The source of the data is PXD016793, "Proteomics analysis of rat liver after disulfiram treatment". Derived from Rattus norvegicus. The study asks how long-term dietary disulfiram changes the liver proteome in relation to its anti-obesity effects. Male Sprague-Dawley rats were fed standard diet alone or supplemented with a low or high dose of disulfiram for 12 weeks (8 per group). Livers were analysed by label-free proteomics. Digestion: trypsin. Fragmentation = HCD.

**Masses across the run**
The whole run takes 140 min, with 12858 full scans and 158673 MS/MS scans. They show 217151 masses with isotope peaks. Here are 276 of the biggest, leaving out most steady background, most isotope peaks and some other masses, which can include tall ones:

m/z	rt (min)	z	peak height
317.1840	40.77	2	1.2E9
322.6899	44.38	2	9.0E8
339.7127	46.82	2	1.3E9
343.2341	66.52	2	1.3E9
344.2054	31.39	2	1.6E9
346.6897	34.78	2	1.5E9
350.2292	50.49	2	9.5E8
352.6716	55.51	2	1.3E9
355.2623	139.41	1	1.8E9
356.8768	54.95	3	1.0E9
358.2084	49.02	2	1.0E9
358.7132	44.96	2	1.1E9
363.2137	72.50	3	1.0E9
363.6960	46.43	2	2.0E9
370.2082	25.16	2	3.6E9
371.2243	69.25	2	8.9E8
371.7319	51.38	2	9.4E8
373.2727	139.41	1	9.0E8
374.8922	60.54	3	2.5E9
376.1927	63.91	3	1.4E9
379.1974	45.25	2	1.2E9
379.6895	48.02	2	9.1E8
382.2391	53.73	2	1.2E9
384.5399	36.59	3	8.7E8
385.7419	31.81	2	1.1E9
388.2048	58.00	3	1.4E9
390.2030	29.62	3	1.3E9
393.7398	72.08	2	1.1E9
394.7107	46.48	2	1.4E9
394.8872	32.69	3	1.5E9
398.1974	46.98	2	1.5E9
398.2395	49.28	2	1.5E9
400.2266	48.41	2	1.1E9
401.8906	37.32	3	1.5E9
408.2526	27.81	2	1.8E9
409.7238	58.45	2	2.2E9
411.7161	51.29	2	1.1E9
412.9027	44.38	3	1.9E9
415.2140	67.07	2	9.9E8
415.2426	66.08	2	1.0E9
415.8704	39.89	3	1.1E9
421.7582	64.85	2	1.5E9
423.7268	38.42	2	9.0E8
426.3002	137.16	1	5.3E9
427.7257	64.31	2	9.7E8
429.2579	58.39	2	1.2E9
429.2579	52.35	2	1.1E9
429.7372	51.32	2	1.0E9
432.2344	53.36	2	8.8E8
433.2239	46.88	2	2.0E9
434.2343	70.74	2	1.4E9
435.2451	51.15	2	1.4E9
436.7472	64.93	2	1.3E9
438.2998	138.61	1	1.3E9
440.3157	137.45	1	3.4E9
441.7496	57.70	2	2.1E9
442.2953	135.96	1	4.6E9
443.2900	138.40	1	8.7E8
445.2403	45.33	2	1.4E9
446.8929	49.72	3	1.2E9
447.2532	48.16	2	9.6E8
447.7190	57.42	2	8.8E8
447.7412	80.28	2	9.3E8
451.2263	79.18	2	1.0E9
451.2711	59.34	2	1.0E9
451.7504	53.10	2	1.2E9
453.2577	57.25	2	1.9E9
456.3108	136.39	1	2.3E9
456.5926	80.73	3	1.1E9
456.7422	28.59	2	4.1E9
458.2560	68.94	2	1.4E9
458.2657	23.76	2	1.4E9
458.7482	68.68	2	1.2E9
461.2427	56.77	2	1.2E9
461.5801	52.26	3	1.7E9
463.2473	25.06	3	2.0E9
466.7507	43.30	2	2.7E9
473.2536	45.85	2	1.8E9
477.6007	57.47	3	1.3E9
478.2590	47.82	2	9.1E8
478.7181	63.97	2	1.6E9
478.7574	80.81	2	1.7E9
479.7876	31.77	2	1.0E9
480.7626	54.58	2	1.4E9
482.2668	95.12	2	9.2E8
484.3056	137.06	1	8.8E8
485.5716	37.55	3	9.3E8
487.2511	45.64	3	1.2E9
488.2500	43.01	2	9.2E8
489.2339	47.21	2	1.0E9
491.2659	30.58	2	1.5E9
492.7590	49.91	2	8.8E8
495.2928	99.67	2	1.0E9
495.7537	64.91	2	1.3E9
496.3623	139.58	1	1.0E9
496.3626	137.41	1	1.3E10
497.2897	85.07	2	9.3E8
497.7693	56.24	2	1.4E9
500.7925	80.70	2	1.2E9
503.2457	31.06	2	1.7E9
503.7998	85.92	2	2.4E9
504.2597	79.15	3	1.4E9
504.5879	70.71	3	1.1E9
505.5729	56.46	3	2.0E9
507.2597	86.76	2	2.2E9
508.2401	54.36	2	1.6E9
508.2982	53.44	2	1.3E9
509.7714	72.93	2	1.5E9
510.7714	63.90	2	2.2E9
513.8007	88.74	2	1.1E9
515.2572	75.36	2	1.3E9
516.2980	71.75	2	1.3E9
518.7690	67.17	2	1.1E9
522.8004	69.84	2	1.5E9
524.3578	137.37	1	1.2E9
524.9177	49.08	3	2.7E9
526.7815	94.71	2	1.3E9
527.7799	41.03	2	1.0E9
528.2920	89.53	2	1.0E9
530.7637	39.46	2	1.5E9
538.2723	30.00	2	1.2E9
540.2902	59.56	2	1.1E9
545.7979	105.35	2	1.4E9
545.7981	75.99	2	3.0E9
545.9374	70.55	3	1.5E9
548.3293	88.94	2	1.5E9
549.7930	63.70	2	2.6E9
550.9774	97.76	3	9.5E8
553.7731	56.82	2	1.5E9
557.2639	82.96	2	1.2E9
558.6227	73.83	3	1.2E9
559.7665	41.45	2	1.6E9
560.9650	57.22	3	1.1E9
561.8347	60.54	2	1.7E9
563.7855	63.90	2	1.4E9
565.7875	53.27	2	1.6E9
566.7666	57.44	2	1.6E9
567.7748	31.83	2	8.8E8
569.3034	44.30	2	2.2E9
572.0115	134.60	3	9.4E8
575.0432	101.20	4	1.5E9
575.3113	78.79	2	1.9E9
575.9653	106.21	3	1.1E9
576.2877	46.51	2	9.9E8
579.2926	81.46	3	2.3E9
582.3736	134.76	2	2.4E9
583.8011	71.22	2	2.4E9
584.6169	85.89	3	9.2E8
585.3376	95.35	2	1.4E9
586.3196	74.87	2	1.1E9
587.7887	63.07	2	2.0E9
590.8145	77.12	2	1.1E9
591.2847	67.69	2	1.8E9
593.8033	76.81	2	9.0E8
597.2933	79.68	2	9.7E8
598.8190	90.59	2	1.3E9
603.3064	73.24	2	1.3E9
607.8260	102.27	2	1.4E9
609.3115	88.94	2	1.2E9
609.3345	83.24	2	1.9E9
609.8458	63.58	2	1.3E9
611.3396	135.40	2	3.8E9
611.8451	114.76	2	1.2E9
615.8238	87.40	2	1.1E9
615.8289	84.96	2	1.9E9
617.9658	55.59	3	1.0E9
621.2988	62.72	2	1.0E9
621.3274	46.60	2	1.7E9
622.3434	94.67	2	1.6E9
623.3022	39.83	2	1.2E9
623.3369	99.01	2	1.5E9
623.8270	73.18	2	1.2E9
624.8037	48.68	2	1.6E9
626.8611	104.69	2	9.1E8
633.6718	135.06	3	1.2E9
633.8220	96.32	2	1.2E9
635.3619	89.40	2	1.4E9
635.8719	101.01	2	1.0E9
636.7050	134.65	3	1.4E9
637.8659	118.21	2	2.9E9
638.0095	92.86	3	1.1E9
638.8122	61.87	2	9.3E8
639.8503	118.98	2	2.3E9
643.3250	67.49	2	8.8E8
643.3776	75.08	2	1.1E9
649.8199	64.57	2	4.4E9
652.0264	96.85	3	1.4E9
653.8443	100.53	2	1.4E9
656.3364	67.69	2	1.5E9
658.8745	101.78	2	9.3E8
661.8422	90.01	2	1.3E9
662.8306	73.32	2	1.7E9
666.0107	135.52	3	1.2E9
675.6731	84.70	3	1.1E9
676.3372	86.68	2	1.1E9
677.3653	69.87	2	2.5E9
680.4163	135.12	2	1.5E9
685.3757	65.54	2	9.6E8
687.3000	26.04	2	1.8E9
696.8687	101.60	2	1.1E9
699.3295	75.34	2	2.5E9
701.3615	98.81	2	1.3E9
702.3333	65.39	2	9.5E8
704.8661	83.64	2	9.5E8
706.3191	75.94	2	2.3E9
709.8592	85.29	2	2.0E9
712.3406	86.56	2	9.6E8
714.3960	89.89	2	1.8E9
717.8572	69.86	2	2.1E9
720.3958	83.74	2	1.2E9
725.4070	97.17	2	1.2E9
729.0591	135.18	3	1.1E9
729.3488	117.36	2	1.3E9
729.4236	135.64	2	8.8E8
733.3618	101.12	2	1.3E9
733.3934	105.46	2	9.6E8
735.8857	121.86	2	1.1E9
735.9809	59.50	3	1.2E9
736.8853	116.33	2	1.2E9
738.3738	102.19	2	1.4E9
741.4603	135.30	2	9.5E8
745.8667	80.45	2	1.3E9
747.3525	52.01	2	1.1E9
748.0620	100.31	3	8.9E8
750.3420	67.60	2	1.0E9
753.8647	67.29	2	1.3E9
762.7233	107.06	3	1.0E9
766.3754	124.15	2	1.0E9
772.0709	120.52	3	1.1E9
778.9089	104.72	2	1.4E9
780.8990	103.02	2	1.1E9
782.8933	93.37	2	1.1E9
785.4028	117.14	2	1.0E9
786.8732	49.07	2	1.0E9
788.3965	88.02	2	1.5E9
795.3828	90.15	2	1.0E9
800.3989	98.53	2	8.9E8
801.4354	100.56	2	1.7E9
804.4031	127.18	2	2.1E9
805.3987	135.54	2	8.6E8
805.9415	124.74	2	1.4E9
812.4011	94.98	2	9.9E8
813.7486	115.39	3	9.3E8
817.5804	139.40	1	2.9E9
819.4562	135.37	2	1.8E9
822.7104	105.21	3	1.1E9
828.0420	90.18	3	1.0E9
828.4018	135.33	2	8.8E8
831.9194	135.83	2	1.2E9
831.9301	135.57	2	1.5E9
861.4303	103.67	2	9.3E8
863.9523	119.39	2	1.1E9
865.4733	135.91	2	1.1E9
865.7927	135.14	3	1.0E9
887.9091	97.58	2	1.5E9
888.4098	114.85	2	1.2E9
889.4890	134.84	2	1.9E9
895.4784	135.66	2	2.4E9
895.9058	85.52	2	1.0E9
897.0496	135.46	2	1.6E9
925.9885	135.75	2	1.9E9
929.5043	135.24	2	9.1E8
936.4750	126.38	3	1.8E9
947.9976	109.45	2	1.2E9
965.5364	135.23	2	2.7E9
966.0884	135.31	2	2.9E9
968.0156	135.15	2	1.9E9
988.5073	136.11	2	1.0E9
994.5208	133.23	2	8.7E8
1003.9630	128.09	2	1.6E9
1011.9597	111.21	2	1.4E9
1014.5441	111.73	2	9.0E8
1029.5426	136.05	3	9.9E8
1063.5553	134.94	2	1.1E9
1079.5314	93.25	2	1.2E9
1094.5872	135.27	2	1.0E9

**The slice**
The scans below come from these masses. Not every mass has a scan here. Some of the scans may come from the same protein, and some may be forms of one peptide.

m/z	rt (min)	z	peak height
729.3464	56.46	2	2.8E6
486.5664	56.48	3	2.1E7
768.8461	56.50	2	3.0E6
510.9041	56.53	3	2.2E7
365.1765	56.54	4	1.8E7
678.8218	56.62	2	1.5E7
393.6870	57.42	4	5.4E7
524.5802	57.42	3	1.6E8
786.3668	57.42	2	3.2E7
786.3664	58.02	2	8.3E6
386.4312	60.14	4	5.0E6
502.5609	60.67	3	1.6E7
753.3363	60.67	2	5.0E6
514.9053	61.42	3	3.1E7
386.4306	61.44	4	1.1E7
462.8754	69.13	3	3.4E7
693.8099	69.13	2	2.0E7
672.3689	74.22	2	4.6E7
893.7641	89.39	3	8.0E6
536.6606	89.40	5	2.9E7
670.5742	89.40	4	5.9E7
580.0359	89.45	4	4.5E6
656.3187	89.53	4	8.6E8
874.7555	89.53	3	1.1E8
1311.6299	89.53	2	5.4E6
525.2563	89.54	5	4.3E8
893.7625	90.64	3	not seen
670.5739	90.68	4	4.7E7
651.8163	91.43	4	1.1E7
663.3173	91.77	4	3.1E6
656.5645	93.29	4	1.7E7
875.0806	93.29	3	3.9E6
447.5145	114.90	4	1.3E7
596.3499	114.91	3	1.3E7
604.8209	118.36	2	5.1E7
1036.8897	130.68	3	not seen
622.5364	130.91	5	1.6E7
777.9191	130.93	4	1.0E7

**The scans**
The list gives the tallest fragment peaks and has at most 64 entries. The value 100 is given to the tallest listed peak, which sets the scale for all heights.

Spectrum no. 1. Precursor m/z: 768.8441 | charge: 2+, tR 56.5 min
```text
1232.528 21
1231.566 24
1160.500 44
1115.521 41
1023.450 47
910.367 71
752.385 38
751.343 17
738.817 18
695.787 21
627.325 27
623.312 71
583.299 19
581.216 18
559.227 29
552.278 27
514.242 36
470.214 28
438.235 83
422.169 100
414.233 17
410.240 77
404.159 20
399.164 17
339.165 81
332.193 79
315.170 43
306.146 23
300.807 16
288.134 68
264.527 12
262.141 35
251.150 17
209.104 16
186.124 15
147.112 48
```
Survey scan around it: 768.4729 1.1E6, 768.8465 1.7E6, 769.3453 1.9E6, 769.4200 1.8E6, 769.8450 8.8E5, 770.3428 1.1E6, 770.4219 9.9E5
Ranked matches:
1. GTFAHLSELHC[Carbamidomethyl]DK + a sodium ion in place of a proton (+21.982 Da) (site open) | 0.90
Protein: Hemoglobin subunit beta-1 (Hbb, P02091) (or a close relative)
Fragment annotation: y1 +K = 147.112; y2 +D = 262.141; y3 +C[Carbamidomethyl] = 422.169; y4 +H = 559.227; y7 +SE[Cation:Na]L = 910.367; y8 +L = 1023.450; y9 +H = 1160.500; y10 +A = 1231.566; b3 +GTF = 306.146; b5 +AH = 514.242; b6 +L = 627.325; b10 = 1115.521; b12^2 +C[Carbamidomethyl]D = 695.787; y3-H2O = 404.159; b3-H2O = 288.134; int AH = 209.104; int HL = 251.150

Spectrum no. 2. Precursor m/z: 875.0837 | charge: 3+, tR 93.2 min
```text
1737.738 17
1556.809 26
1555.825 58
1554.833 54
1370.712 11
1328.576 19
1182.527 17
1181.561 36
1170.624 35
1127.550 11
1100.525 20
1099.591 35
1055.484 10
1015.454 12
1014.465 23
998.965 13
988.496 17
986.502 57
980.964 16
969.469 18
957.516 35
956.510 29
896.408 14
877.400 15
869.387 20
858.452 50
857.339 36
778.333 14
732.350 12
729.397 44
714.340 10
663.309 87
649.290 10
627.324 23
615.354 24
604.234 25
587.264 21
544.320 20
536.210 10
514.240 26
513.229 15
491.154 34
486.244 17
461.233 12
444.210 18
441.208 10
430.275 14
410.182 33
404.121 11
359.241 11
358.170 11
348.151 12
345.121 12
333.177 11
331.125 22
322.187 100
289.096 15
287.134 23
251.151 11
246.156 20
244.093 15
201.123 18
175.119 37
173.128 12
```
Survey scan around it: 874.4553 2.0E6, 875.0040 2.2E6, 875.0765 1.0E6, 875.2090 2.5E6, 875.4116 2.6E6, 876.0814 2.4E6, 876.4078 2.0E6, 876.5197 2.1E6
Ranked matches:
1. GTFAHLSELHC[Carbamidomethyl]DKLHVDPEN[Deamidated]FR | 0.90
Protein: Hemoglobin subunit beta-1 (Hbb, P02091) (or a close relative)
Fragment annotation: y1 +R = 175.119; y2 +F = 322.187; y5 +PEN[Deamidated] = 663.309; y6 +D = 778.333; y7 +V = 877.400; y8 +H = 1014.465; y9 +L = 1127.550; y16^2 = 998.965; b5 = 514.240; b6 +L = 627.324; b17^2 = 980.964; a5 = 486.244

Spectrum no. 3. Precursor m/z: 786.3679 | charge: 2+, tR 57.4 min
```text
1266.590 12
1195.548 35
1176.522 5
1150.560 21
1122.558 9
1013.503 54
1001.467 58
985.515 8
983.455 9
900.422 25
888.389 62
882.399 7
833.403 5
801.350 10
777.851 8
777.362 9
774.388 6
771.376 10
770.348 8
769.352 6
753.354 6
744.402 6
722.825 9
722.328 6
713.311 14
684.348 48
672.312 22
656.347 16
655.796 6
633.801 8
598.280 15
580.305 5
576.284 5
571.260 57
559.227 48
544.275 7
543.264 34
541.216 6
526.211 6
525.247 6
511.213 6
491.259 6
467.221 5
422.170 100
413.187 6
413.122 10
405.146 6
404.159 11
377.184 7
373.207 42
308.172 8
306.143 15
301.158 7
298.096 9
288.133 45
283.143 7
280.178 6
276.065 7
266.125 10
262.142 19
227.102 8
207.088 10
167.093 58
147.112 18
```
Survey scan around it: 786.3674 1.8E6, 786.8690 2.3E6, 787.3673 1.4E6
Against scan 1, the neutral mass is about 35.05 Da heavier. Shared peaks include that scan's b3, y1, y2, y3 and y4. Moved by the same mass, divided by the ion's charge: scan 1's b10 to 1150.560, b12^2 to 713.311, y9 to 1195.548, y10 to 1266.590.
Ranked matches:
1. GTFAH[Carbamidomethyl]LSELHC[Carbamidomethyl]DK | 0.90
Protein: Hemoglobin subunit beta-1 (Hbb, P02091) (or a close relative)
Fragment annotation: y1 +K = 147.112; y2 +D = 262.142; y3 +C[Carbamidomethyl] = 422.170; y4 +H = 559.227; y5 +L = 672.312; y6 +E = 801.350; y7 +S = 888.389; y8 +L = 1001.467; y9 +H[Carbamidomethyl] = 1195.548; y9^2 = 598.280; y10 +A = 1266.590; y10^2 = 633.801; b3 +GTF = 306.143; b4 +A = 377.184; b5 +H[Carbamidomethyl] = 571.260; b6 +L = 684.348; b7 +S = 771.376; b8 +E = 900.422; b9 +L = 1013.503; b10 +H = 1150.560; b11^2 +C[Carbamidomethyl] = 655.796; b12^2 +D = 713.311; y3-H2O = 404.159; y3-NH3 = 405.146; y4-H2O = 541.216; y8-H2O = 983.455; b3-H2O = 288.133; b7-H2O = 753.354; b8-H2O = 882.399; a5 = 543.264; a6 = 656.347; precursor-H2O^2 = 777.362; precursor-NH3^2 = 777.851; int AH[Carbamidomethyl] = 266.125; int C[Carbamidomethyl]D = 276.065; int H[Carbamidomethyl]L-CO = 280.178; int HC[Carbamidomethyl] = 298.096; int H[Carbamidomethyl]L = 308.172; int HC[Carbamidomethyl]D = 413.122; int SELH = 467.221; int LHC[Carbamidomethyl]D = 526.211

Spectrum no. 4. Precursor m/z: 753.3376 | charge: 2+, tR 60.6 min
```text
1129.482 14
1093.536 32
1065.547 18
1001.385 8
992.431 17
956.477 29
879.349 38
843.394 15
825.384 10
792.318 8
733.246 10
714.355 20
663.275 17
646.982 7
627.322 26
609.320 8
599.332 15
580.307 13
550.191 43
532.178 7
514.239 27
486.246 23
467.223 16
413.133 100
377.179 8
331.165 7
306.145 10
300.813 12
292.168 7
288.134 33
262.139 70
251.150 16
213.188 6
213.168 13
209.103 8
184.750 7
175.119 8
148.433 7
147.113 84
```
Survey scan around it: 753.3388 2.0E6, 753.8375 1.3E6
Against scan 3, this peptide measures about 66.06 Da lighter. The peaks in common include that scan's b3, b4, y1 and y2. Shifted by that mass: scan 3's y9 to 1129.482.
Ranked matches:
1. GTFAHLSELHC[Trioxidation]DK | 0.90
Protein: Hemoglobin subunit beta-1 (Hbb, P02091) (or a close relative)
Fragment annotation: y1 +K = 147.113; y2 +D = 262.139; y3 +C[Trioxidation] = 413.133; y4 +H = 550.191; y5 +L = 663.275; y6 +E = 792.318; y7 +S = 879.349; y8 +L = 992.431; y9 +H = 1129.482; b3 +GTF = 306.145; b4 +A = 377.179; b5 +H = 514.239; b6 +L = 627.322; b7 +S = 714.355; b8 +E = 843.394; b9 +L = 956.477; b10 +H = 1093.536; y4-H2O = 532.178; b3-H2O = 288.134; b6-H2O = 609.320; b8-H2O = 825.384; a5 = 486.246; a6 = 599.332; a10 = 1065.547; int AH = 209.103; int HL = 251.150; int HLSE = 467.223

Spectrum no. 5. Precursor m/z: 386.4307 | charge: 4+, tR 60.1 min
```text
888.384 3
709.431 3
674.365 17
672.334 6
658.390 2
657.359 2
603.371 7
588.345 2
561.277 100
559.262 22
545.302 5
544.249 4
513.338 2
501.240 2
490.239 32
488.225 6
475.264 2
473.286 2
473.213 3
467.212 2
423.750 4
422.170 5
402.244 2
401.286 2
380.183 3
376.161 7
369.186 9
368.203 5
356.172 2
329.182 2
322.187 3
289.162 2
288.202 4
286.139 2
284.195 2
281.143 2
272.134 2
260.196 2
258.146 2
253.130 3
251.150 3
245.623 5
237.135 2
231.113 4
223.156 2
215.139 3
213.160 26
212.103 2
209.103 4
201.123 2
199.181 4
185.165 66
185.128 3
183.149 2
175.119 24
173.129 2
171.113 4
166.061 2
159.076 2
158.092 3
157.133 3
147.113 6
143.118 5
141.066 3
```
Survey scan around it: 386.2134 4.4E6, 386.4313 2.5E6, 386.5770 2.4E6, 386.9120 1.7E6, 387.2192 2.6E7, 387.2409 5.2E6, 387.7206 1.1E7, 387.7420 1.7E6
Ranked matches: not identified

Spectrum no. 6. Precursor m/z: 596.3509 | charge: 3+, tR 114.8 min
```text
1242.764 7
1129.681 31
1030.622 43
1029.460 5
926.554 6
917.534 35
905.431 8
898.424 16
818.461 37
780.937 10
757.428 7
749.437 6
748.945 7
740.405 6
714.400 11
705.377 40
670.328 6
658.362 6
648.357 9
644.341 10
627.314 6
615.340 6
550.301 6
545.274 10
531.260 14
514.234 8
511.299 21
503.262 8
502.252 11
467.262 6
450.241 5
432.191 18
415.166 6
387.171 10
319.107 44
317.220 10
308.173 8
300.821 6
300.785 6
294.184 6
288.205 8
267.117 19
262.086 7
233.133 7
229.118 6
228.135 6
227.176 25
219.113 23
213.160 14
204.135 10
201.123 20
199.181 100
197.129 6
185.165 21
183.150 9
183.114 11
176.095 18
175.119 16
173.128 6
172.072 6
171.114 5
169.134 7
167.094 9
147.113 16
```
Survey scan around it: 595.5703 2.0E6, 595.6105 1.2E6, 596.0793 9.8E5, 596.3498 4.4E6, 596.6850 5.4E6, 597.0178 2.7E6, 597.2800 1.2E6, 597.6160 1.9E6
Ranked matches:
1. LLGNM[Oxidation]IVIVLGHH[Carbamidomethyl]LGK | 0.85
Protein: Hemoglobin subunit beta-1 (Hbb, P02091) (or a close relative)
Fragment annotation: y1 +K = 147.113; y2 +G = 204.135; y3 +L = 317.220; y4 +H[Carbamidomethyl] = 511.299; y5 +H = 648.357; y6 +G = 705.377; y7 +L = 818.461; y8 +V = 917.534; y9 +I = 1030.622; y10 +V = 1129.681; y11 +I = 1242.764; y14^2 +GNM[Oxidation] = 780.937; b2 +LL = 227.176; b5 +GNM[Oxidation] = 545.274; b6 +I = 658.362; b7 +V = 757.428; b7-NH3 = 740.405; a2 = 199.181; int LG = 171.114; int GN = 172.072; int IV-CO = 185.165; int IV = 213.160; int NM[Oxidation] = 262.086; int H[Carbamidomethyl]L = 308.173; int GNM[Oxidation] = 319.107; int LGNM[Oxidation] = 432.191; int LGHH[Carbamidomethyl] = 502.252

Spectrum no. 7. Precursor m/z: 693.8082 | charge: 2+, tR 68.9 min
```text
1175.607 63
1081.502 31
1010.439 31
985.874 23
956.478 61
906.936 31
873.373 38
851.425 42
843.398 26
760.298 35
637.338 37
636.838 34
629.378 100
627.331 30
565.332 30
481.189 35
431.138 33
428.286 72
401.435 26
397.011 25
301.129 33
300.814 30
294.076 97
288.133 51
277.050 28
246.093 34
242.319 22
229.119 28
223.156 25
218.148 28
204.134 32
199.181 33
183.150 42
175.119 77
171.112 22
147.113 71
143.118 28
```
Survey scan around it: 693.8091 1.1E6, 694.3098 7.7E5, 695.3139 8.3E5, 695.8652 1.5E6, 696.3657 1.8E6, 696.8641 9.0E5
Against scan 4, the neutral mass is about 119.06 Da lighter. The peaks in common include that scan's b6, b8 and b9. Moved by the same mass: scan 4's y3 to 294.076 (y2 here), y4 to 431.138 (y3 here), y7 to 760.298 (y6 here), y8 to 873.373 (y7 here), y9 to 1010.439 (y8 here).
Ranked matches:
1. GTFAHLSELHC[Carbamidomethyl]D | 0.99
Protein: Hemoglobin subunit beta-1 (Hbb, P02091) (or a close relative)
Fragment annotation: y2 +C[Carbamidomethyl]D = 294.076; y3 +H = 431.138; y6 +SEL = 760.298; y7 +L = 873.373; y8 +H = 1010.439; b6 = 627.331; b8 +SE = 843.398; b9 +L = 956.478; b3-H2O = 288.133

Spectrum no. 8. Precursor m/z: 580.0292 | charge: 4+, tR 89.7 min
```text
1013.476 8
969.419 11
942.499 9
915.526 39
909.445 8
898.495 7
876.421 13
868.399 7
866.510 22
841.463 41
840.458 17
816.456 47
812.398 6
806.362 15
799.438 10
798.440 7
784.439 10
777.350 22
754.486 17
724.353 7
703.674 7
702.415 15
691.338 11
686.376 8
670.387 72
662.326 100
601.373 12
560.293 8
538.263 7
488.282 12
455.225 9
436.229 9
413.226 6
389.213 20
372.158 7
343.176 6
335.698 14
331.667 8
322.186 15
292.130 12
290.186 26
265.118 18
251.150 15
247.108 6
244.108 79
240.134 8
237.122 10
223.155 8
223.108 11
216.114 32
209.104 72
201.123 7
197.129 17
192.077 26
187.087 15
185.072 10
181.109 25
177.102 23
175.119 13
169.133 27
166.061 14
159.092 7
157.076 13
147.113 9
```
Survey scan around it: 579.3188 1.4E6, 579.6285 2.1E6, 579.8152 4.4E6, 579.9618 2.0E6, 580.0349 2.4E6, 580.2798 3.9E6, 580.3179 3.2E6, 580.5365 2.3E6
Ranked matches:
1. AHLSELHC[Carbamidomethyl]DKLHVDPENFR | 0.90
Protein: Hemoglobin subunit beta-1 (Hbb, P02091) (or a close relative)
Fragment annotation: y1 +R = 175.119; y3 +NF = 436.229; y5 +PE = 662.326; y5^2 = 331.667; y6 +D = 777.350; y7 +V = 876.421; y8 +H = 1013.476; y17^3 = 703.674; b2 +AH = 209.104; b3 +L = 322.186; b5 +SE = 538.263; a2 = 181.109

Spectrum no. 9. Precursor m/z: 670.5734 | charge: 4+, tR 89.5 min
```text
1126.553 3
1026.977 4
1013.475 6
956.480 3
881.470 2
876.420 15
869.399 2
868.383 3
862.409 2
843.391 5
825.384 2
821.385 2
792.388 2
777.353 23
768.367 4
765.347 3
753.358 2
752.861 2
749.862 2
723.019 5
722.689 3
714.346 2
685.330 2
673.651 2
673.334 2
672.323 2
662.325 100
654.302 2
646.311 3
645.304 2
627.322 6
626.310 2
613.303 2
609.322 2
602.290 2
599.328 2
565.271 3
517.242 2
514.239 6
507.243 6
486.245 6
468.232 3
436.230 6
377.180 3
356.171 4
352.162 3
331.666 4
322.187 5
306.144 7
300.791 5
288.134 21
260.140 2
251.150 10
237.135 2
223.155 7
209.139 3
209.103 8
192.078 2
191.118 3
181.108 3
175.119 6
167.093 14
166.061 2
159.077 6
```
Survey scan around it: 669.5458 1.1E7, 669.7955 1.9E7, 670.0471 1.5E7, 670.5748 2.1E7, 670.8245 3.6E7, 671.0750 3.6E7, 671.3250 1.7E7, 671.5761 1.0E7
Compared with scan 2, the neutral mass is about 56.04 Da heavier. Shared peaks include that scan's b5, b6, y1 and y2. Moved by the same mass, divided by the ion's charge: scan 2's y16^2 to 1026.977.
Ranked matches:
1. GTFAHLSELH[Carbamidomethyl]C[Carbamidomethyl]DKLHVDPENFR | 0.60
2. GTFAHLSELHC[Carbamidomethyl]DK[Carbamidomethyl]LHVDPENFR | 0.15
Protein: Hemoglobin subunit beta-1 (Hbb, P02091) (or a close relative), if the peptide is right
Fragment annotation (first sequence): y1 +R = 175.119; y2 +F = 322.187; y3 +N = 436.230; y4 +E = 565.271; y5 +P = 662.325; y5^2 = 331.666; y6 +D = 777.353; y7 +V = 876.420; y8 +H = 1013.475; y8^2 = 507.243; y9 +L = 1126.553; y13^2 = 862.409; y16^2 +SEL = 1026.977; y17^3 +L = 722.689; y18^3 +H = 768.367; b2 +GT = 159.077; b3 +F = 306.144; b4 +A = 377.180; b5 +H = 514.239; b6 +L = 627.322; b7 +S = 714.346; b8 +E = 843.391; b9 +L = 956.480; y5-NH3 = 645.304; b3-H2O = 288.134; b8-H2O = 825.384; a5 = 486.245; a6 = 599.328; int AH-CO = 181.108; int AH = 209.103; int HV-CO = 209.139; int HL-CO = 223.155; int HV = 237.135; int HL = 251.150; int HVD = 352.162; int FAH = 356.171; int C[Carbamidomethyl]DKL = 517.242; y17^3+i = 723.019

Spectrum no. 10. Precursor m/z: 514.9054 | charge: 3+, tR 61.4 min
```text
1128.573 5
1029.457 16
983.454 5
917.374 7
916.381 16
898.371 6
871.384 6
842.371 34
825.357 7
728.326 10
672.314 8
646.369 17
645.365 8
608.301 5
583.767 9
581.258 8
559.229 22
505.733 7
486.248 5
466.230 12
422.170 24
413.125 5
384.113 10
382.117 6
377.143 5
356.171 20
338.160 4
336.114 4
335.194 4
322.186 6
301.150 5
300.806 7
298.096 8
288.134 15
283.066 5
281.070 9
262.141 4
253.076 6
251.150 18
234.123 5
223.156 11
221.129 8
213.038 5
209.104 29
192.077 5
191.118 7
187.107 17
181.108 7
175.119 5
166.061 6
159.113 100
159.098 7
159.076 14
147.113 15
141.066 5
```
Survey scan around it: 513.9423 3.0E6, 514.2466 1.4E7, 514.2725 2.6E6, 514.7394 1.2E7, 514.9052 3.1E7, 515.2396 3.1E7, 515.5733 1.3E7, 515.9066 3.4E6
Against scan 3, this peptide measures about 29.03 Da lighter. Shared peaks include scan 3's y1, y2, y3, y4 and y5. Moved by the same mass, divided by the ion's charge: scan 3's y9^2 to 583.767.
Ranked matches:
1. GTFAHLS[Formyl]ELHC[Carbamidomethyl]DK | 0.90
Protein: Hemoglobin subunit beta-1 (Hbb, P02091) (or a close relative)
Fragment annotation: y1 +K = 147.113; y2 +D = 262.141; y3 +C[Carbamidomethyl] = 422.170; y4 +H = 559.229; y5 +L = 672.314; y7 +S[Formyl]E = 916.381; y8 +L = 1029.457; y9^2 +H = 583.767; b2 +GT = 159.076; y7-H2O = 898.371; b2-H2O = 141.066; b3-H2O = 288.134; int AHL = 322.186; int FAH = 356.171; int HC[Carbamidomethyl]D = 413.125

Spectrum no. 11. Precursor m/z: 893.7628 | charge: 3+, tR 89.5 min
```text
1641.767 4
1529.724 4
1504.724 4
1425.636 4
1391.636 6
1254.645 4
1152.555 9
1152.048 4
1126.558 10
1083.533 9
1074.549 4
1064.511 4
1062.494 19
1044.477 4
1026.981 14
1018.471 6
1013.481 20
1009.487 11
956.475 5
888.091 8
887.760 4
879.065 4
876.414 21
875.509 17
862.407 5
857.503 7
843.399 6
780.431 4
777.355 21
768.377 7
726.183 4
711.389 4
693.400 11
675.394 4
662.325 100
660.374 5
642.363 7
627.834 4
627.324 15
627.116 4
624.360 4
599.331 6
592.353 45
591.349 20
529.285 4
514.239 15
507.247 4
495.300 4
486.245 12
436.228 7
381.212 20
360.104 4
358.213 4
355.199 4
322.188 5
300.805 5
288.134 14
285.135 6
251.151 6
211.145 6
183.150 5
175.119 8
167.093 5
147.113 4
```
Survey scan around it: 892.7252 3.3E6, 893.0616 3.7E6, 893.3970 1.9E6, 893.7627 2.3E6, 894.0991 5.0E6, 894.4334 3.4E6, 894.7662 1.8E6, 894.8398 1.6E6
Against scan 2, this peptide measures about 56.04 Da heavier. Shared peaks include scan 2's b5, b6, y1 and y2. Moved by the same mass, divided by the ion's charge: scan 2's y16^2 to 1026.981.
Ranked matches:
1. GTFAHLSELH[Carbamidomethyl]C[Carbamidomethyl]DKLHVDPENFR | 0.90
Protein: Hemoglobin subunit beta-1 (Hbb, P02091) (or a close relative)
Fragment annotation: y1 +R = 175.119; y2 +F = 322.188; y3 +N = 436.228; y5 +PE = 662.325; y6 +D = 777.355; y7 +V = 876.414; y8 +H = 1013.481; y8^2 = 507.247; y9 +L = 1126.558; y10 +K = 1254.645; y10^2 = 627.834; y12 +C[Carbamidomethyl]D = 1529.724; y13^2 +H[Carbamidomethyl] = 862.407; y16^2 +SEL = 1026.981; y17^2 +L = 1083.533; y18^2 +H = 1152.048; b5 = 514.239; b6 +L = 627.324; b8 +SE = 843.399; b9 +L = 956.475; b12 +H[Carbamidomethyl]C[Carbamidomethyl]D = 1425.636; b17^2 = 1009.487; y16-NH3^2 = 1018.471; b3-H2O = 288.134; a5 = 486.245; a6 = 599.331; precursor-H2O^3 = 887.760; precursor-NH3^3 = 888.091; int HL = 251.151; y18^2+i = 1152.555

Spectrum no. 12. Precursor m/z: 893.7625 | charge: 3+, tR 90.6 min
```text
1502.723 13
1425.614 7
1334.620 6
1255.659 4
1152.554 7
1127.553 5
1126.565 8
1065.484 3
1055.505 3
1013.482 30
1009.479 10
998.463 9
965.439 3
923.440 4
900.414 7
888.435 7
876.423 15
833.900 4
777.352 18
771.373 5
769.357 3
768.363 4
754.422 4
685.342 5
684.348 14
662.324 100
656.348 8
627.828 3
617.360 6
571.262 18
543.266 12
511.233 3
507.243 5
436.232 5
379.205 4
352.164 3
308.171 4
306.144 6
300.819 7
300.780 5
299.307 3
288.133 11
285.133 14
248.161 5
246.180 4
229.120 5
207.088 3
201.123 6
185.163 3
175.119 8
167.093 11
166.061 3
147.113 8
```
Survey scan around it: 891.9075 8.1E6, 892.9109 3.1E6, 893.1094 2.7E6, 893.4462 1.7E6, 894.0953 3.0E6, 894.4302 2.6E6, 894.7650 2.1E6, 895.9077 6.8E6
Same precursor as scan 11. A modification may sit on another residue here, which would move the fragments between the two sites. The peaks in common include that scan's y3, y5, y6, y7, y8, y8^2, y9 and y10^2.
Ranked matches:
1. GTFAH[Carbamidomethyl]LSELHC[Carbamidomethyl]DKLHVDPENFR | 0.70
Protein: Hemoglobin subunit beta-1 (Hbb, P02091) (or a close relative), if the peptide is right
Fragment annotation: y1 +R = 175.119; y3 +NF = 436.232; y5 +PE = 662.324; y6 +D = 777.352; y7 +V = 876.423; y8 +H = 1013.482; y8^2 = 507.243; y9 +L = 1126.565; y10^2 +K = 627.828; y11^2 +D = 685.342; y16^2 = 998.463; b3 +GTF = 306.144; b5 +AH[Carbamidomethyl] = 571.262; b6 +L = 684.348; b7 +S = 771.373; b8 +E = 900.414; b12 = 1425.614; b14^2 +KL = 833.900; b17^2 +HVD = 1009.479; b3-H2O = 288.133; b13-H2O^2 = 768.363; a5 = 543.266; a6 = 656.348; int LS = 201.123; int H[Carbamidomethyl]L = 308.171

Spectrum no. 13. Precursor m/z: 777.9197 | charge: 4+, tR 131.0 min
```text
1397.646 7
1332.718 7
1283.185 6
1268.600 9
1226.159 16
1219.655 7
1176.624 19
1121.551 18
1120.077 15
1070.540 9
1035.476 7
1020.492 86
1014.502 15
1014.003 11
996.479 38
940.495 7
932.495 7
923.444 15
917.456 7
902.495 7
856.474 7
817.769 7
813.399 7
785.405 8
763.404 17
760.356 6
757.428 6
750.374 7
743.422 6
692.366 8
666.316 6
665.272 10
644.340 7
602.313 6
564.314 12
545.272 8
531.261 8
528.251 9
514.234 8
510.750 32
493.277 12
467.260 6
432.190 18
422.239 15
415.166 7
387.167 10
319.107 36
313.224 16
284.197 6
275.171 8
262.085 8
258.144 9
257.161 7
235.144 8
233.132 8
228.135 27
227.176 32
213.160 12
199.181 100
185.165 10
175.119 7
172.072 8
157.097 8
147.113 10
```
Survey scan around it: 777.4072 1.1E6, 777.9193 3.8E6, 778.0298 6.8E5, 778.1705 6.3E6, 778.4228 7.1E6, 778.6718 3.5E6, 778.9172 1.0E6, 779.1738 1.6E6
Against scan 6, the neutral mass is about 1321.62 Da heavier. The peaks in common include scan 6's b2, b5, b7 and y1.
Ranked matches:
1. LLGNM[Oxidation]IVIVLGHHLGKEFTPC[Carbamidomethyl]AQAAFQK | 0.99
Protein: Hemoglobin subunit beta-1 (Hbb, P02091) (or a close relative)
Fragment annotation: y1 +K = 147.113; y2 +Q = 275.171; y3 +F = 422.239; y4 +A = 493.277; y5 +A = 564.314; y6 +Q = 692.366; y7 +A = 763.404; y8 +C[Carbamidomethyl] = 923.444; y9 +P = 1020.492; y9^2 = 510.750; y10 +T = 1121.551; y11 +F = 1268.600; y12 +E = 1397.646; y18^2 = 1014.003; y19^2 +L = 1070.540; y20^2 +V = 1120.077; y21^2 +I = 1176.624; y22^2 +V = 1226.159; y22^3 = 817.769; b2 +LL = 227.176; b3 +G = 284.197; b5 +NM[Oxidation] = 545.272; b7 +IV = 757.428; y2-H2O = 257.161; y2-NH3 = 258.144; a2 = 199.181; int GN = 172.072; int IV-CO = 185.165; int IV = 213.160; int NM[Oxidation] = 262.085; int GNM[Oxidation] = 319.107; int LGNM[Oxidation] = 432.190; y18^2+i = 1014.502

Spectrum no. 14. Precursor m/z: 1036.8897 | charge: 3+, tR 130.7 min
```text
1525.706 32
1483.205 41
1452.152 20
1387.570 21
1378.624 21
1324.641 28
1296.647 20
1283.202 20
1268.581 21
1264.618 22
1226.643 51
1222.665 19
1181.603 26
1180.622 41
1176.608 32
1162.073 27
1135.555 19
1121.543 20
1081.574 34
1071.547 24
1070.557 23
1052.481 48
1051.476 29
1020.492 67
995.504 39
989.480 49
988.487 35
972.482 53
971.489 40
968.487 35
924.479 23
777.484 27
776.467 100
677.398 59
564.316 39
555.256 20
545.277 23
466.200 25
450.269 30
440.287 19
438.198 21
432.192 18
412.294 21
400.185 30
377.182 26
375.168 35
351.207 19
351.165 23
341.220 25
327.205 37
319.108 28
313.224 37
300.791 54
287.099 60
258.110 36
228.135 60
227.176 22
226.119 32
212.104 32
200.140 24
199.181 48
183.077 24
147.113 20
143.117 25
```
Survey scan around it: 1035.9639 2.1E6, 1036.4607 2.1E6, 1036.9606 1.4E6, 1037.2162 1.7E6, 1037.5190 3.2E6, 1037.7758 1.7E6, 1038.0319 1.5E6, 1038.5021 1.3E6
The same neutral mass as scan 13, at another charge and at about the same time. Shared peaks include that scan's b2, b5, y1, y5, y9, y10, y19^2 and y21^2.
Ranked matches:
1. LLGNM[Oxidation]IVIVLGHHLGKEFTPC[Carbamidomethyl]AQAAFQK | 0.90
Protein: Hemoglobin subunit beta-1 (Hbb, P02091) (or a close relative)
Fragment annotation: y1 +K = 147.113; y5 = 564.316; y9 = 1020.492; y10 +T = 1121.543; y19^2 = 1070.557; y21^2 +IV = 1176.608; b2 +LL = 227.176; b5 +GNM[Oxidation] = 545.277; a2 = 199.181

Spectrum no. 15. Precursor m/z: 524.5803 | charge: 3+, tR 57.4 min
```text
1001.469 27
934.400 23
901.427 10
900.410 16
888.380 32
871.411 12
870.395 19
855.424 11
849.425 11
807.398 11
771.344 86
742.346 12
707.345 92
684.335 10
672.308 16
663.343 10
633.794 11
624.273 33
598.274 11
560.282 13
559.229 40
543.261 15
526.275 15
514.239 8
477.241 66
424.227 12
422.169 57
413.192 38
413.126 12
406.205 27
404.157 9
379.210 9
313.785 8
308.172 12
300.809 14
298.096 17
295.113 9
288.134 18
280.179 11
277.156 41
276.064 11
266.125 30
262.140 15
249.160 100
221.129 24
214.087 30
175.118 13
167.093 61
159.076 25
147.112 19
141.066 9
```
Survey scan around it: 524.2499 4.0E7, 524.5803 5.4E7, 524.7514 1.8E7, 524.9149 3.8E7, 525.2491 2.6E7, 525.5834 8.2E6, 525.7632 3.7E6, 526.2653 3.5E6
The same neutral mass as scan 3, at another charge and at about the same time. Recurring here: that scan's y2, y3, y4, y5, y7, y8, y9^2 and y10^2.
Ranked matches:
1. GTFAH[Carbamidomethyl]LSELHC[Carbamidomethyl]DK | 0.75
Protein: Hemoglobin subunit beta-1 (Hbb, P02091) (or a close relative), if the peptide is right
Fragment annotation: y1 +K = 147.112; y2 +D = 262.140; y3 +C[Carbamidomethyl] = 422.169; y4 +H = 559.229; y5 +L = 672.308; y7 +SE = 888.380; y8 +L = 1001.469; y9^2 +H[Carbamidomethyl] = 598.274; y10^2 +A = 633.794; y11^2 +F = 707.345; b2 +GT = 159.076; b6 = 684.335; b8 +SE = 900.410; y3-H2O = 404.157; b2-H2O = 141.066; b3-H2O = 288.134; int AH[Carbamidomethyl]L = 379.210; int HC[Carbamidomethyl]D = 413.126; int FAH[Carbamidomethyl] = 413.192; int TFAH[Carbamidomethyl] = 514.239; int FAH[Carbamidomethyl]L = 526.275

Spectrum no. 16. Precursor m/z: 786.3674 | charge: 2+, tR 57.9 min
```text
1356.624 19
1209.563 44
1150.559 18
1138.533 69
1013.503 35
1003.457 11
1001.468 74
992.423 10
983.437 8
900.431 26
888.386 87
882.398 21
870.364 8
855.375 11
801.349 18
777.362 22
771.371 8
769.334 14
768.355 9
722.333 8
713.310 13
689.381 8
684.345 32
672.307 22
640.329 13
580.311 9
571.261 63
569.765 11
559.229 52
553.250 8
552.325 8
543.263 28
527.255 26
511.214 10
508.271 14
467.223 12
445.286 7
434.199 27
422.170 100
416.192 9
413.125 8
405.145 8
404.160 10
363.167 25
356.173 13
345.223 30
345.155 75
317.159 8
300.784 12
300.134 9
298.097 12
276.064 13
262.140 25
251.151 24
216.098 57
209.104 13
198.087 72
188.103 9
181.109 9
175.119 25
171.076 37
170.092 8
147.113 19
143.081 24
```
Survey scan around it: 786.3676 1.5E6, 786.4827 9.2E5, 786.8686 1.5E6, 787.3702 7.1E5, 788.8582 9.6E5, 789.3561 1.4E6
The same precursor as scan 3. A modification may sit on another residue here, which would move the fragments between the two sites. Shared peaks include scan 3's y1, y2, y3, y4, y5, y6, y7 and y8.
Ranked matches:
1. [Carbamidomethyl]-GTFAHLSELHC[Carbamidomethyl]DK | 0.75
Protein: Hemoglobin subunit beta-1 (Hbb, P02091) (or a close relative), if the peptide is right
Fragment annotation: y1 +K = 147.113; y2 +D = 262.140; y3 +C[Carbamidomethyl] = 422.170; y4 +H = 559.229; y5 +L = 672.307; y6 +E = 801.349; y7 +S = 888.386; y8 +L = 1001.468; y9 +H = 1138.533; y9^2 = 569.765; y10 +A = 1209.563; y11 +F = 1356.624; b2 +[Carbamidomethyl]-GT = 216.098; b3 +F = 363.167; b4 +A = 434.199; b5 +H = 571.261; b6 +L = 684.345; b7 +S = 771.371; b8 +E = 900.431; b9 +L = 1013.503; b10 +H = 1150.559; b12^2 +C[Carbamidomethyl]D = 713.310; y3-H2O = 404.160; y3-NH3 = 405.145; y7-H2O = 870.364; b2-H2O = 198.087; b3-H2O = 345.155; b4-H2O = 416.192; b5-H2O = 553.250; b8-H2O = 882.398; a2 = 188.103; a5 = 543.263; precursor-H2O^2 = 777.362; int AH-CO = 181.109; int AH = 209.104; int HL = 251.151; int C[Carbamidomethyl]D = 276.064; int HC[Carbamidomethyl] = 298.097; int FAH = 356.173; int HC[Carbamidomethyl]D = 413.125; int HLSE = 467.223

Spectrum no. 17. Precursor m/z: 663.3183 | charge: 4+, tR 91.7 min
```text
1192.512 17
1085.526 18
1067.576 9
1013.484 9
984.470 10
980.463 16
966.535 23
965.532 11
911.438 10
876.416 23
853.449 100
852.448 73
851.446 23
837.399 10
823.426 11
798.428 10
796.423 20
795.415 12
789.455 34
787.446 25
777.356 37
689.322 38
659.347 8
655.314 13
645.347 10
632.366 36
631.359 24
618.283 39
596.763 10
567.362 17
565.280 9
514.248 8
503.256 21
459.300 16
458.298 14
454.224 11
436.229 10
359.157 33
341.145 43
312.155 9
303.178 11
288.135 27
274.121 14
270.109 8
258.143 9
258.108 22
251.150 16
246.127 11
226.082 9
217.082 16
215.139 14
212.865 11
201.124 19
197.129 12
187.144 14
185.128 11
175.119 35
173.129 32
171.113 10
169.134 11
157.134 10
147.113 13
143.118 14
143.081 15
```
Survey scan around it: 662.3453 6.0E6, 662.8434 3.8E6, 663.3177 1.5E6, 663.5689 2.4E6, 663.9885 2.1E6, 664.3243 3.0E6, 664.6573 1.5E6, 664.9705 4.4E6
Ranked matches:
1. GTFAHLS[Formyl]ELHC[Carbamidomethyl]DKLHVDPENFR | 0.30
Protein: Hemoglobin subunit beta-1 (Hbb, P02091) (or a close relative), if the peptide is right
Fragment annotation: y1 +R = 175.119; y3 +NF = 436.229; y4 +E = 565.280; y6 +DP = 777.356; y7 +V = 876.416; y8 +H = 1013.484; b5 = 514.248; b9 = 984.470; b3-H2O = 288.135

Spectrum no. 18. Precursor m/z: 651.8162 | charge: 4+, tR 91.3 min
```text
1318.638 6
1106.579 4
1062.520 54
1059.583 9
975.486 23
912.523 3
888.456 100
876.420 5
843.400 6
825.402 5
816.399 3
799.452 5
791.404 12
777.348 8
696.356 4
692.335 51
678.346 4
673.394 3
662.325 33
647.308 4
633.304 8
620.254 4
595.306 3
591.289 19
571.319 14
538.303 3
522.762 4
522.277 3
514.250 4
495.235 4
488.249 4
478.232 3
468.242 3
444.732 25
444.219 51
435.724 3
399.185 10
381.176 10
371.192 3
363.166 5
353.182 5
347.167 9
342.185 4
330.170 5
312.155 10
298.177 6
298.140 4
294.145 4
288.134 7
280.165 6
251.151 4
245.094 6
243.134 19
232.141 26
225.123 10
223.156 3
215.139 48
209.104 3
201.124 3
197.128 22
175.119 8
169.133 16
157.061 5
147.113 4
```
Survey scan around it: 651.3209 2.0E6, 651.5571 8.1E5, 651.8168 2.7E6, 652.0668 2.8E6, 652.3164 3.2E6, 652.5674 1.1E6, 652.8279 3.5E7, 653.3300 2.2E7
Ranked matches:
1. GTFAHLSELHC[Carbamidomethyl]D[Dehydrated]KLHVDPENFR | 0.30
Protein: Hemoglobin subunit beta-1 (Hbb, P02091) (or a close relative), if the peptide is right
Fragment annotation: y1 +R = 175.119; y5 = 662.325; y6 +D = 777.348; y7 +V = 876.420; b8 = 843.400; b3-H2O = 288.134; precursor-H2O^4 = 647.308

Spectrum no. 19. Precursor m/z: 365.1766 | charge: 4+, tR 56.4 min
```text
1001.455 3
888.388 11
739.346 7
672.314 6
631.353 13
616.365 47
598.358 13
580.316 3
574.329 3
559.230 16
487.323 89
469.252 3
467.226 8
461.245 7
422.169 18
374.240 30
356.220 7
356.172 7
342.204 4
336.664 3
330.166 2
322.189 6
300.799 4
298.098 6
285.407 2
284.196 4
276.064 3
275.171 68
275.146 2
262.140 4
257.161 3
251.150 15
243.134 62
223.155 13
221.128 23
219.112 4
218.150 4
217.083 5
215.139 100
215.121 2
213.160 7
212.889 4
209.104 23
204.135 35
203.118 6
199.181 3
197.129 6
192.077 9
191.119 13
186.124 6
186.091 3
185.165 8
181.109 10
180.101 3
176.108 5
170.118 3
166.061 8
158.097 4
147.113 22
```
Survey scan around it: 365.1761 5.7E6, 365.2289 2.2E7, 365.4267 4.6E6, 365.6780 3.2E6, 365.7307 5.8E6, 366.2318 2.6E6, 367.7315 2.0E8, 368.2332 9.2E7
Against scan 3, this peptide measures about 114.04 Da lighter. The peaks in common include scan 3's y1, y2, y3, y4, y5 and y7.
Ranked matches:
1. TFAHLSELHC[Carbamidomethyl]DK | 0.90
Protein: Hemoglobin subunit beta-1 (Hbb, P02091) (or a close relative)
Fragment annotation: y1 +K = 147.113; y2 +D = 262.140; y3 +C[Carbamidomethyl] = 422.169; y4 +H = 559.230; y5 +L = 672.314; y5^2 = 336.664; y7 +SE = 888.388; a2 = 221.128

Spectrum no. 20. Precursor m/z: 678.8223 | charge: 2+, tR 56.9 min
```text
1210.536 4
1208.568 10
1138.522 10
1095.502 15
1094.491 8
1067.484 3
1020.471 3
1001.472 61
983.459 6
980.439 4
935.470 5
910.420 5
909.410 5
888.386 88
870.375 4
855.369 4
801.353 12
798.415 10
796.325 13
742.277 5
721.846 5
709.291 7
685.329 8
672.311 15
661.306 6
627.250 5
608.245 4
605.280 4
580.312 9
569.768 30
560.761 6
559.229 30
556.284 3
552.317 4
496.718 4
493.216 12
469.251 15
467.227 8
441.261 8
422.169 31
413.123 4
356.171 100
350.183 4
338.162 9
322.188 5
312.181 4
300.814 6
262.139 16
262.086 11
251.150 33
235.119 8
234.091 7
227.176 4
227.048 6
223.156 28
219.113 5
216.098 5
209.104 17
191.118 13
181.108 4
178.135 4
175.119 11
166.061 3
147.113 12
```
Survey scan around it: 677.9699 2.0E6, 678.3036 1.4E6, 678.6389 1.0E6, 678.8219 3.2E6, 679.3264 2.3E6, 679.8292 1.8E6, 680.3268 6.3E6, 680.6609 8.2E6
Relative to scan 19, this peptide measures about 101.05 Da lighter. Shared peaks include scan 19's y1, y2, y3, y4, y5 and y7.
Ranked matches:
1. FAHLSELHC[Carbamidomethyl]DK | 0.99
Protein: Hemoglobin subunit beta-1 (Hbb, P02091) (or a close relative)
Fragment annotation: y1 +K = 147.113; y2 +D = 262.139; y3 +C[Carbamidomethyl] = 422.169; y4 +H = 559.229; y5 +L = 672.311; y6 +E = 801.353; y7 +S = 888.386; y8 +L = 1001.472; y9 +H = 1138.522; y9^2 = 569.768; b2 +FA = 219.113; b3 +H = 356.171; b4 +L = 469.251; b5 +S = 556.284; b6 +E = 685.329; b7 +L = 798.415; b8 +H = 935.470; b9 +C[Carbamidomethyl] = 1095.502; b10 +D = 1210.536; y7-H2O = 870.375; y8-H2O = 983.459; y9-H2O^2 = 560.761; b3-H2O = 338.162; a2 = 191.118; a4 = 441.261; int AH-CO = 181.108; int AH = 209.104; int HL-CO = 223.156; int HL = 251.150; int AHL = 322.188; int HC[Carbamidomethyl]D = 413.123; int HLSE = 467.227

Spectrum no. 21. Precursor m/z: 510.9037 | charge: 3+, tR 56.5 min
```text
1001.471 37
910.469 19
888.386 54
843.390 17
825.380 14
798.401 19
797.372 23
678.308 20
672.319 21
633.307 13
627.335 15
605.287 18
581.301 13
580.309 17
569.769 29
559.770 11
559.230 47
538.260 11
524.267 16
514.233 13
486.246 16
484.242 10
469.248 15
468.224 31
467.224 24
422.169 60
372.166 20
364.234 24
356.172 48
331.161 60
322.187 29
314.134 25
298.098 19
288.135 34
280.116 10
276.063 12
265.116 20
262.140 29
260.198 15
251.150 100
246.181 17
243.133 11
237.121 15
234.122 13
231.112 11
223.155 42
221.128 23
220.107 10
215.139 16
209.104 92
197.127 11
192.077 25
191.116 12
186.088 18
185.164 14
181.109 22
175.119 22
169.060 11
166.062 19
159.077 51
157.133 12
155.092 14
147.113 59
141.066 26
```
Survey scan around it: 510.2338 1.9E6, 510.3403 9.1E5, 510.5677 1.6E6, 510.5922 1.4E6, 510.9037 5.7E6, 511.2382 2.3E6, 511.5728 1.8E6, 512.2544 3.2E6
Ranked matches: no peptide assigned

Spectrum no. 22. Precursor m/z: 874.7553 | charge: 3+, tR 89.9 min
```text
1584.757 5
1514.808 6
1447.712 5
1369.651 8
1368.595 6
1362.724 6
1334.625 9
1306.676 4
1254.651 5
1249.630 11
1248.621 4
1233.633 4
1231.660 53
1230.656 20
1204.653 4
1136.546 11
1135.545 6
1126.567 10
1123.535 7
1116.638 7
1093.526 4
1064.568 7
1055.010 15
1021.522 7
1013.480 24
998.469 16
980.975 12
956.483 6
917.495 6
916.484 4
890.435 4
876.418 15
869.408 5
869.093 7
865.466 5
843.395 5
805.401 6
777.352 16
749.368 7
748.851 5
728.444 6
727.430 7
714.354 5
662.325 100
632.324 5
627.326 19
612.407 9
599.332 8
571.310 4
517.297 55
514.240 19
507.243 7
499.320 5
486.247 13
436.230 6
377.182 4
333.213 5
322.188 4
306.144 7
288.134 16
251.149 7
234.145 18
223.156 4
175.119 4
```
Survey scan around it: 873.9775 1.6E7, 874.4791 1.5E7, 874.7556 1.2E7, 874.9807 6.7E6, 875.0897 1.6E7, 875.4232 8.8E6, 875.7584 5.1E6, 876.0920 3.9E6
Against scan 11, this peptide measures about 57.02 Da lighter. Shared peaks include that scan's y3, y5, y6, y7, y8, y8^2, y9 and y10. Moved by the same mass, divided by the ion's charge: scan 11's b12 to 1368.595, b17^2 to 980.975, y16^2 to 998.469, y17^2 to 1055.010, y18^2 to 1123.535.
Ranked matches:
1. GTFAHLSELHC[Carbamidomethyl]DKLHVDPENFR | 0.99
Protein: Hemoglobin subunit beta-1 (Hbb, P02091) (or a close relative)
Fragment annotation: y1 +R = 175.119; y2 +F = 322.188; y3 +N = 436.230; y5 +PE = 662.325; y6 +D = 777.352; y7 +V = 876.418; y8 +H = 1013.480; y8^2 = 507.243; y9 +L = 1126.567; y10 +K = 1254.651; y14^2 = 890.435; y16^2 +SE = 998.469; y17^2 +L = 1055.010; y18^2 +H = 1123.535; b3 +GTF = 306.144; b4 +A = 377.182; b5 +H = 514.240; b6 +L = 627.326; b7 +S = 714.354; b8 +E = 843.395; b9 +L = 956.483; b10 +H = 1093.526; b12 +C[Carbamidomethyl]D = 1368.595; b13^2 +K = 748.851; b14^2 +L = 805.401; b17^2 +HVD = 980.975; b3-H2O = 288.134; a5 = 486.247; a6 = 599.332; int HL-CO = 223.156; int HL = 251.149

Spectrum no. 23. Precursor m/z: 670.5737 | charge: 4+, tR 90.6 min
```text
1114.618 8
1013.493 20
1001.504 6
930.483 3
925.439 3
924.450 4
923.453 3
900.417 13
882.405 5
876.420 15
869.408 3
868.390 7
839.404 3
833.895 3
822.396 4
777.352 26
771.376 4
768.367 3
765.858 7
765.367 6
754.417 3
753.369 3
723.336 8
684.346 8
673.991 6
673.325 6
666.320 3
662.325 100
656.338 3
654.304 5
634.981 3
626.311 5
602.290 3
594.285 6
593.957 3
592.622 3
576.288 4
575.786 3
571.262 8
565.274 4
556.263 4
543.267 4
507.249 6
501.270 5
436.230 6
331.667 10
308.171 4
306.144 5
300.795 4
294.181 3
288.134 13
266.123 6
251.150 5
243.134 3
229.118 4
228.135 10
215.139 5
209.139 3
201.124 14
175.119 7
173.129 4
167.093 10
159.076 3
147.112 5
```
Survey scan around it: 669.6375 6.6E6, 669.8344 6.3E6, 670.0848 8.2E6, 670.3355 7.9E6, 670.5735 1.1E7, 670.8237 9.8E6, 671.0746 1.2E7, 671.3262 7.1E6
Same neutral mass as scan 11, at another charge. A modification may sit on another residue here, which would move the fragments between the two sites. Shared peaks include that scan's y1, y3, y5, y6 and y7.
Ranked matches:
1. GTFAH[Carbamidomethyl]LSELHC[Carbamidomethyl]DKLHVDPENFR | 0.75
Protein: Hemoglobin subunit beta-1 (Hbb, P02091) (or a close relative), if the peptide is right
Fragment annotation: y1 +R = 175.119; y3 +NF = 436.230; y4 +E = 565.274; y5 +P = 662.325; y5^2 = 331.667; y6 +D = 777.352; y7 +V = 876.420; y12^2 = 765.367; y14^3 +LH = 593.957; y18^3 = 768.367; y19^4 +A = 594.285; b2 +GT = 159.076; b3 +F = 306.144; b5 +AH[Carbamidomethyl] = 571.262; b6 +L = 684.346; b7 +S = 771.376; b8 +E = 900.417; b9 +L = 1013.493; b10^2 +H = 575.786; b14^2 = 833.895; b16^3 +HV = 634.981; b17^3 +D = 673.325; b3-H2O = 288.134; b7-H2O = 753.369; b8-H2O = 882.405; a5 = 543.267; precursor-NH3^4 = 666.320; int LS-CO = 173.129; int LS = 201.124; int EL-CO = 215.139; int EL = 243.134; int LH = 251.150; int AH[Carbamidomethyl] = 266.123; int H[Carbamidomethyl]L = 308.171; b10^2+i = 576.288

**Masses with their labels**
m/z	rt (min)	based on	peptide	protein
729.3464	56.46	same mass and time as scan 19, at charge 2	TFAHLSELHC[Carbamidomethyl]DK	Hbb (or a close relative)
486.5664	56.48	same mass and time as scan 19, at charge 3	TFAHLSELHC[Carbamidomethyl]DK	Hbb (or a close relative)
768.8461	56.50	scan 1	GTFAHLSELHC[Carbamidomethyl]DK + a sodium ion in place of a proton (+21.982 Da) (site open)	Hbb (or a close relative)
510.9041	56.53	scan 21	unknown	-
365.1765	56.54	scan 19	TFAHLSELHC[Carbamidomethyl]DK	Hbb (or a close relative)
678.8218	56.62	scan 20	FAHLSELHC[Carbamidomethyl]DK	Hbb (or a close relative)
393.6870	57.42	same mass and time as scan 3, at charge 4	GTFAH[Carbamidomethyl]LSELHC[Carbamidomethyl]DK	Hbb (or a close relative)
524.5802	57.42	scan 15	GTFAH[Carbamidomethyl]LSELHC[Carbamidomethyl]DK (uncertain)	Hbb (or a close relative), if the peptide is right
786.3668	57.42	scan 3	GTFAH[Carbamidomethyl]LSELHC[Carbamidomethyl]DK	Hbb (or a close relative)
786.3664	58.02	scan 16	[Carbamidomethyl]-GTFAHLSELHC[Carbamidomethyl]DK (uncertain)	Hbb (or a close relative), if the peptide is right
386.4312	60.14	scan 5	unknown	-
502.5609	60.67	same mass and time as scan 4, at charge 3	GTFAHLSELHC[Trioxidation]DK	Hbb (or a close relative)
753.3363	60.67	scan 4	GTFAHLSELHC[Trioxidation]DK	Hbb (or a close relative)
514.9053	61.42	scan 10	GTFAHLS[Formyl]ELHC[Carbamidomethyl]DK	Hbb (or a close relative)
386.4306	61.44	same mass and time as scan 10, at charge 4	GTFAHLS[Formyl]ELHC[Carbamidomethyl]DK	Hbb (or a close relative)
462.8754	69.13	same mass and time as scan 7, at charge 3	GTFAHLSELHC[Carbamidomethyl]D	Hbb (or a close relative)
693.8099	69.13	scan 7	GTFAHLSELHC[Carbamidomethyl]D	Hbb (or a close relative)
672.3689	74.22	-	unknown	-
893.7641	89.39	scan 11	GTFAHLSELH[Carbamidomethyl]C[Carbamidomethyl]DKLHVDPENFR	Hbb (or a close relative)
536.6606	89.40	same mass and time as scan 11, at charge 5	GTFAHLSELH[Carbamidomethyl]C[Carbamidomethyl]DKLHVDPENFR	Hbb (or a close relative)
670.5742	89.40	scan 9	GTFAHLSELH[Carbamidomethyl]C[Carbamidomethyl]DKLHVDPENFR (uncertain)	Hbb (or a close relative), if the peptide is right
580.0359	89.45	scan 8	AHLSELHC[Carbamidomethyl]DKLHVDPENFR	Hbb (or a close relative)
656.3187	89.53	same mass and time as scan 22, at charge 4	GTFAHLSELHC[Carbamidomethyl]DKLHVDPENFR	Hbb (or a close relative)
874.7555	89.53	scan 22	GTFAHLSELHC[Carbamidomethyl]DKLHVDPENFR	Hbb (or a close relative)
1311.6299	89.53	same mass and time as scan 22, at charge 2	GTFAHLSELHC[Carbamidomethyl]DKLHVDPENFR	Hbb (or a close relative)
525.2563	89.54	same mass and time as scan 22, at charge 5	GTFAHLSELHC[Carbamidomethyl]DKLHVDPENFR	Hbb (or a close relative)
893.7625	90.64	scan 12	GTFAH[Carbamidomethyl]LSELHC[Carbamidomethyl]DKLHVDPENFR (uncertain)	Hbb (or a close relative), if the peptide is right
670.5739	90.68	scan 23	GTFAH[Carbamidomethyl]LSELHC[Carbamidomethyl]DKLHVDPENFR (uncertain)	Hbb (or a close relative), if the peptide is right
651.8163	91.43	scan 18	GTFAHLSELHC[Carbamidomethyl]D[Dehydrated]KLHVDPENFR (only a guess)	Hbb (or a close relative), if the peptide is right
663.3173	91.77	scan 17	GTFAHLS[Formyl]ELHC[Carbamidomethyl]DKLHVDPENFR (only a guess)	Hbb (or a close relative), if the peptide is right
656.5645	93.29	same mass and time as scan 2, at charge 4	GTFAHLSELHC[Carbamidomethyl]DKLHVDPEN[Deamidated]FR	Hbb (or a close relative)
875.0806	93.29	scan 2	GTFAHLSELHC[Carbamidomethyl]DKLHVDPEN[Deamidated]FR	Hbb (or a close relative)
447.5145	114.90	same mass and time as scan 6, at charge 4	LLGNM[Oxidation]IVIVLGHH[Carbamidomethyl]LGK	Hbb (or a close relative)
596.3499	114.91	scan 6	LLGNM[Oxidation]IVIVLGHH[Carbamidomethyl]LGK	Hbb (or a close relative)
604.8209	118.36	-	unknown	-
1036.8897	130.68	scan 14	LLGNM[Oxidation]IVIVLGHHLGKEFTPC[Carbamidomethyl]AQAAFQK	Hbb (or a close relative)
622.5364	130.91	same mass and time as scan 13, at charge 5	LLGNM[Oxidation]IVIVLGHHLGKEFTPC[Carbamidomethyl]AQAAFQK	Hbb (or a close relative)
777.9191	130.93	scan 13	LLGNM[Oxidation]IVIVLGHHLGKEFTPC[Carbamidomethyl]AQAAFQK	Hbb (or a close relative)

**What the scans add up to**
- Scans 1, 2, 3, 4, 6, 7, 8, 10, 11, 13, 14, 19, 20 and 22: 8 peptides of Hemoglobin subunit beta-1 (Hbb, P02091). These scans cover residues 84-133 of its 147 residues. Each could also come from a close relative. Scans 9, 12, 15, 16, 17, 18 and 23 may belong here too.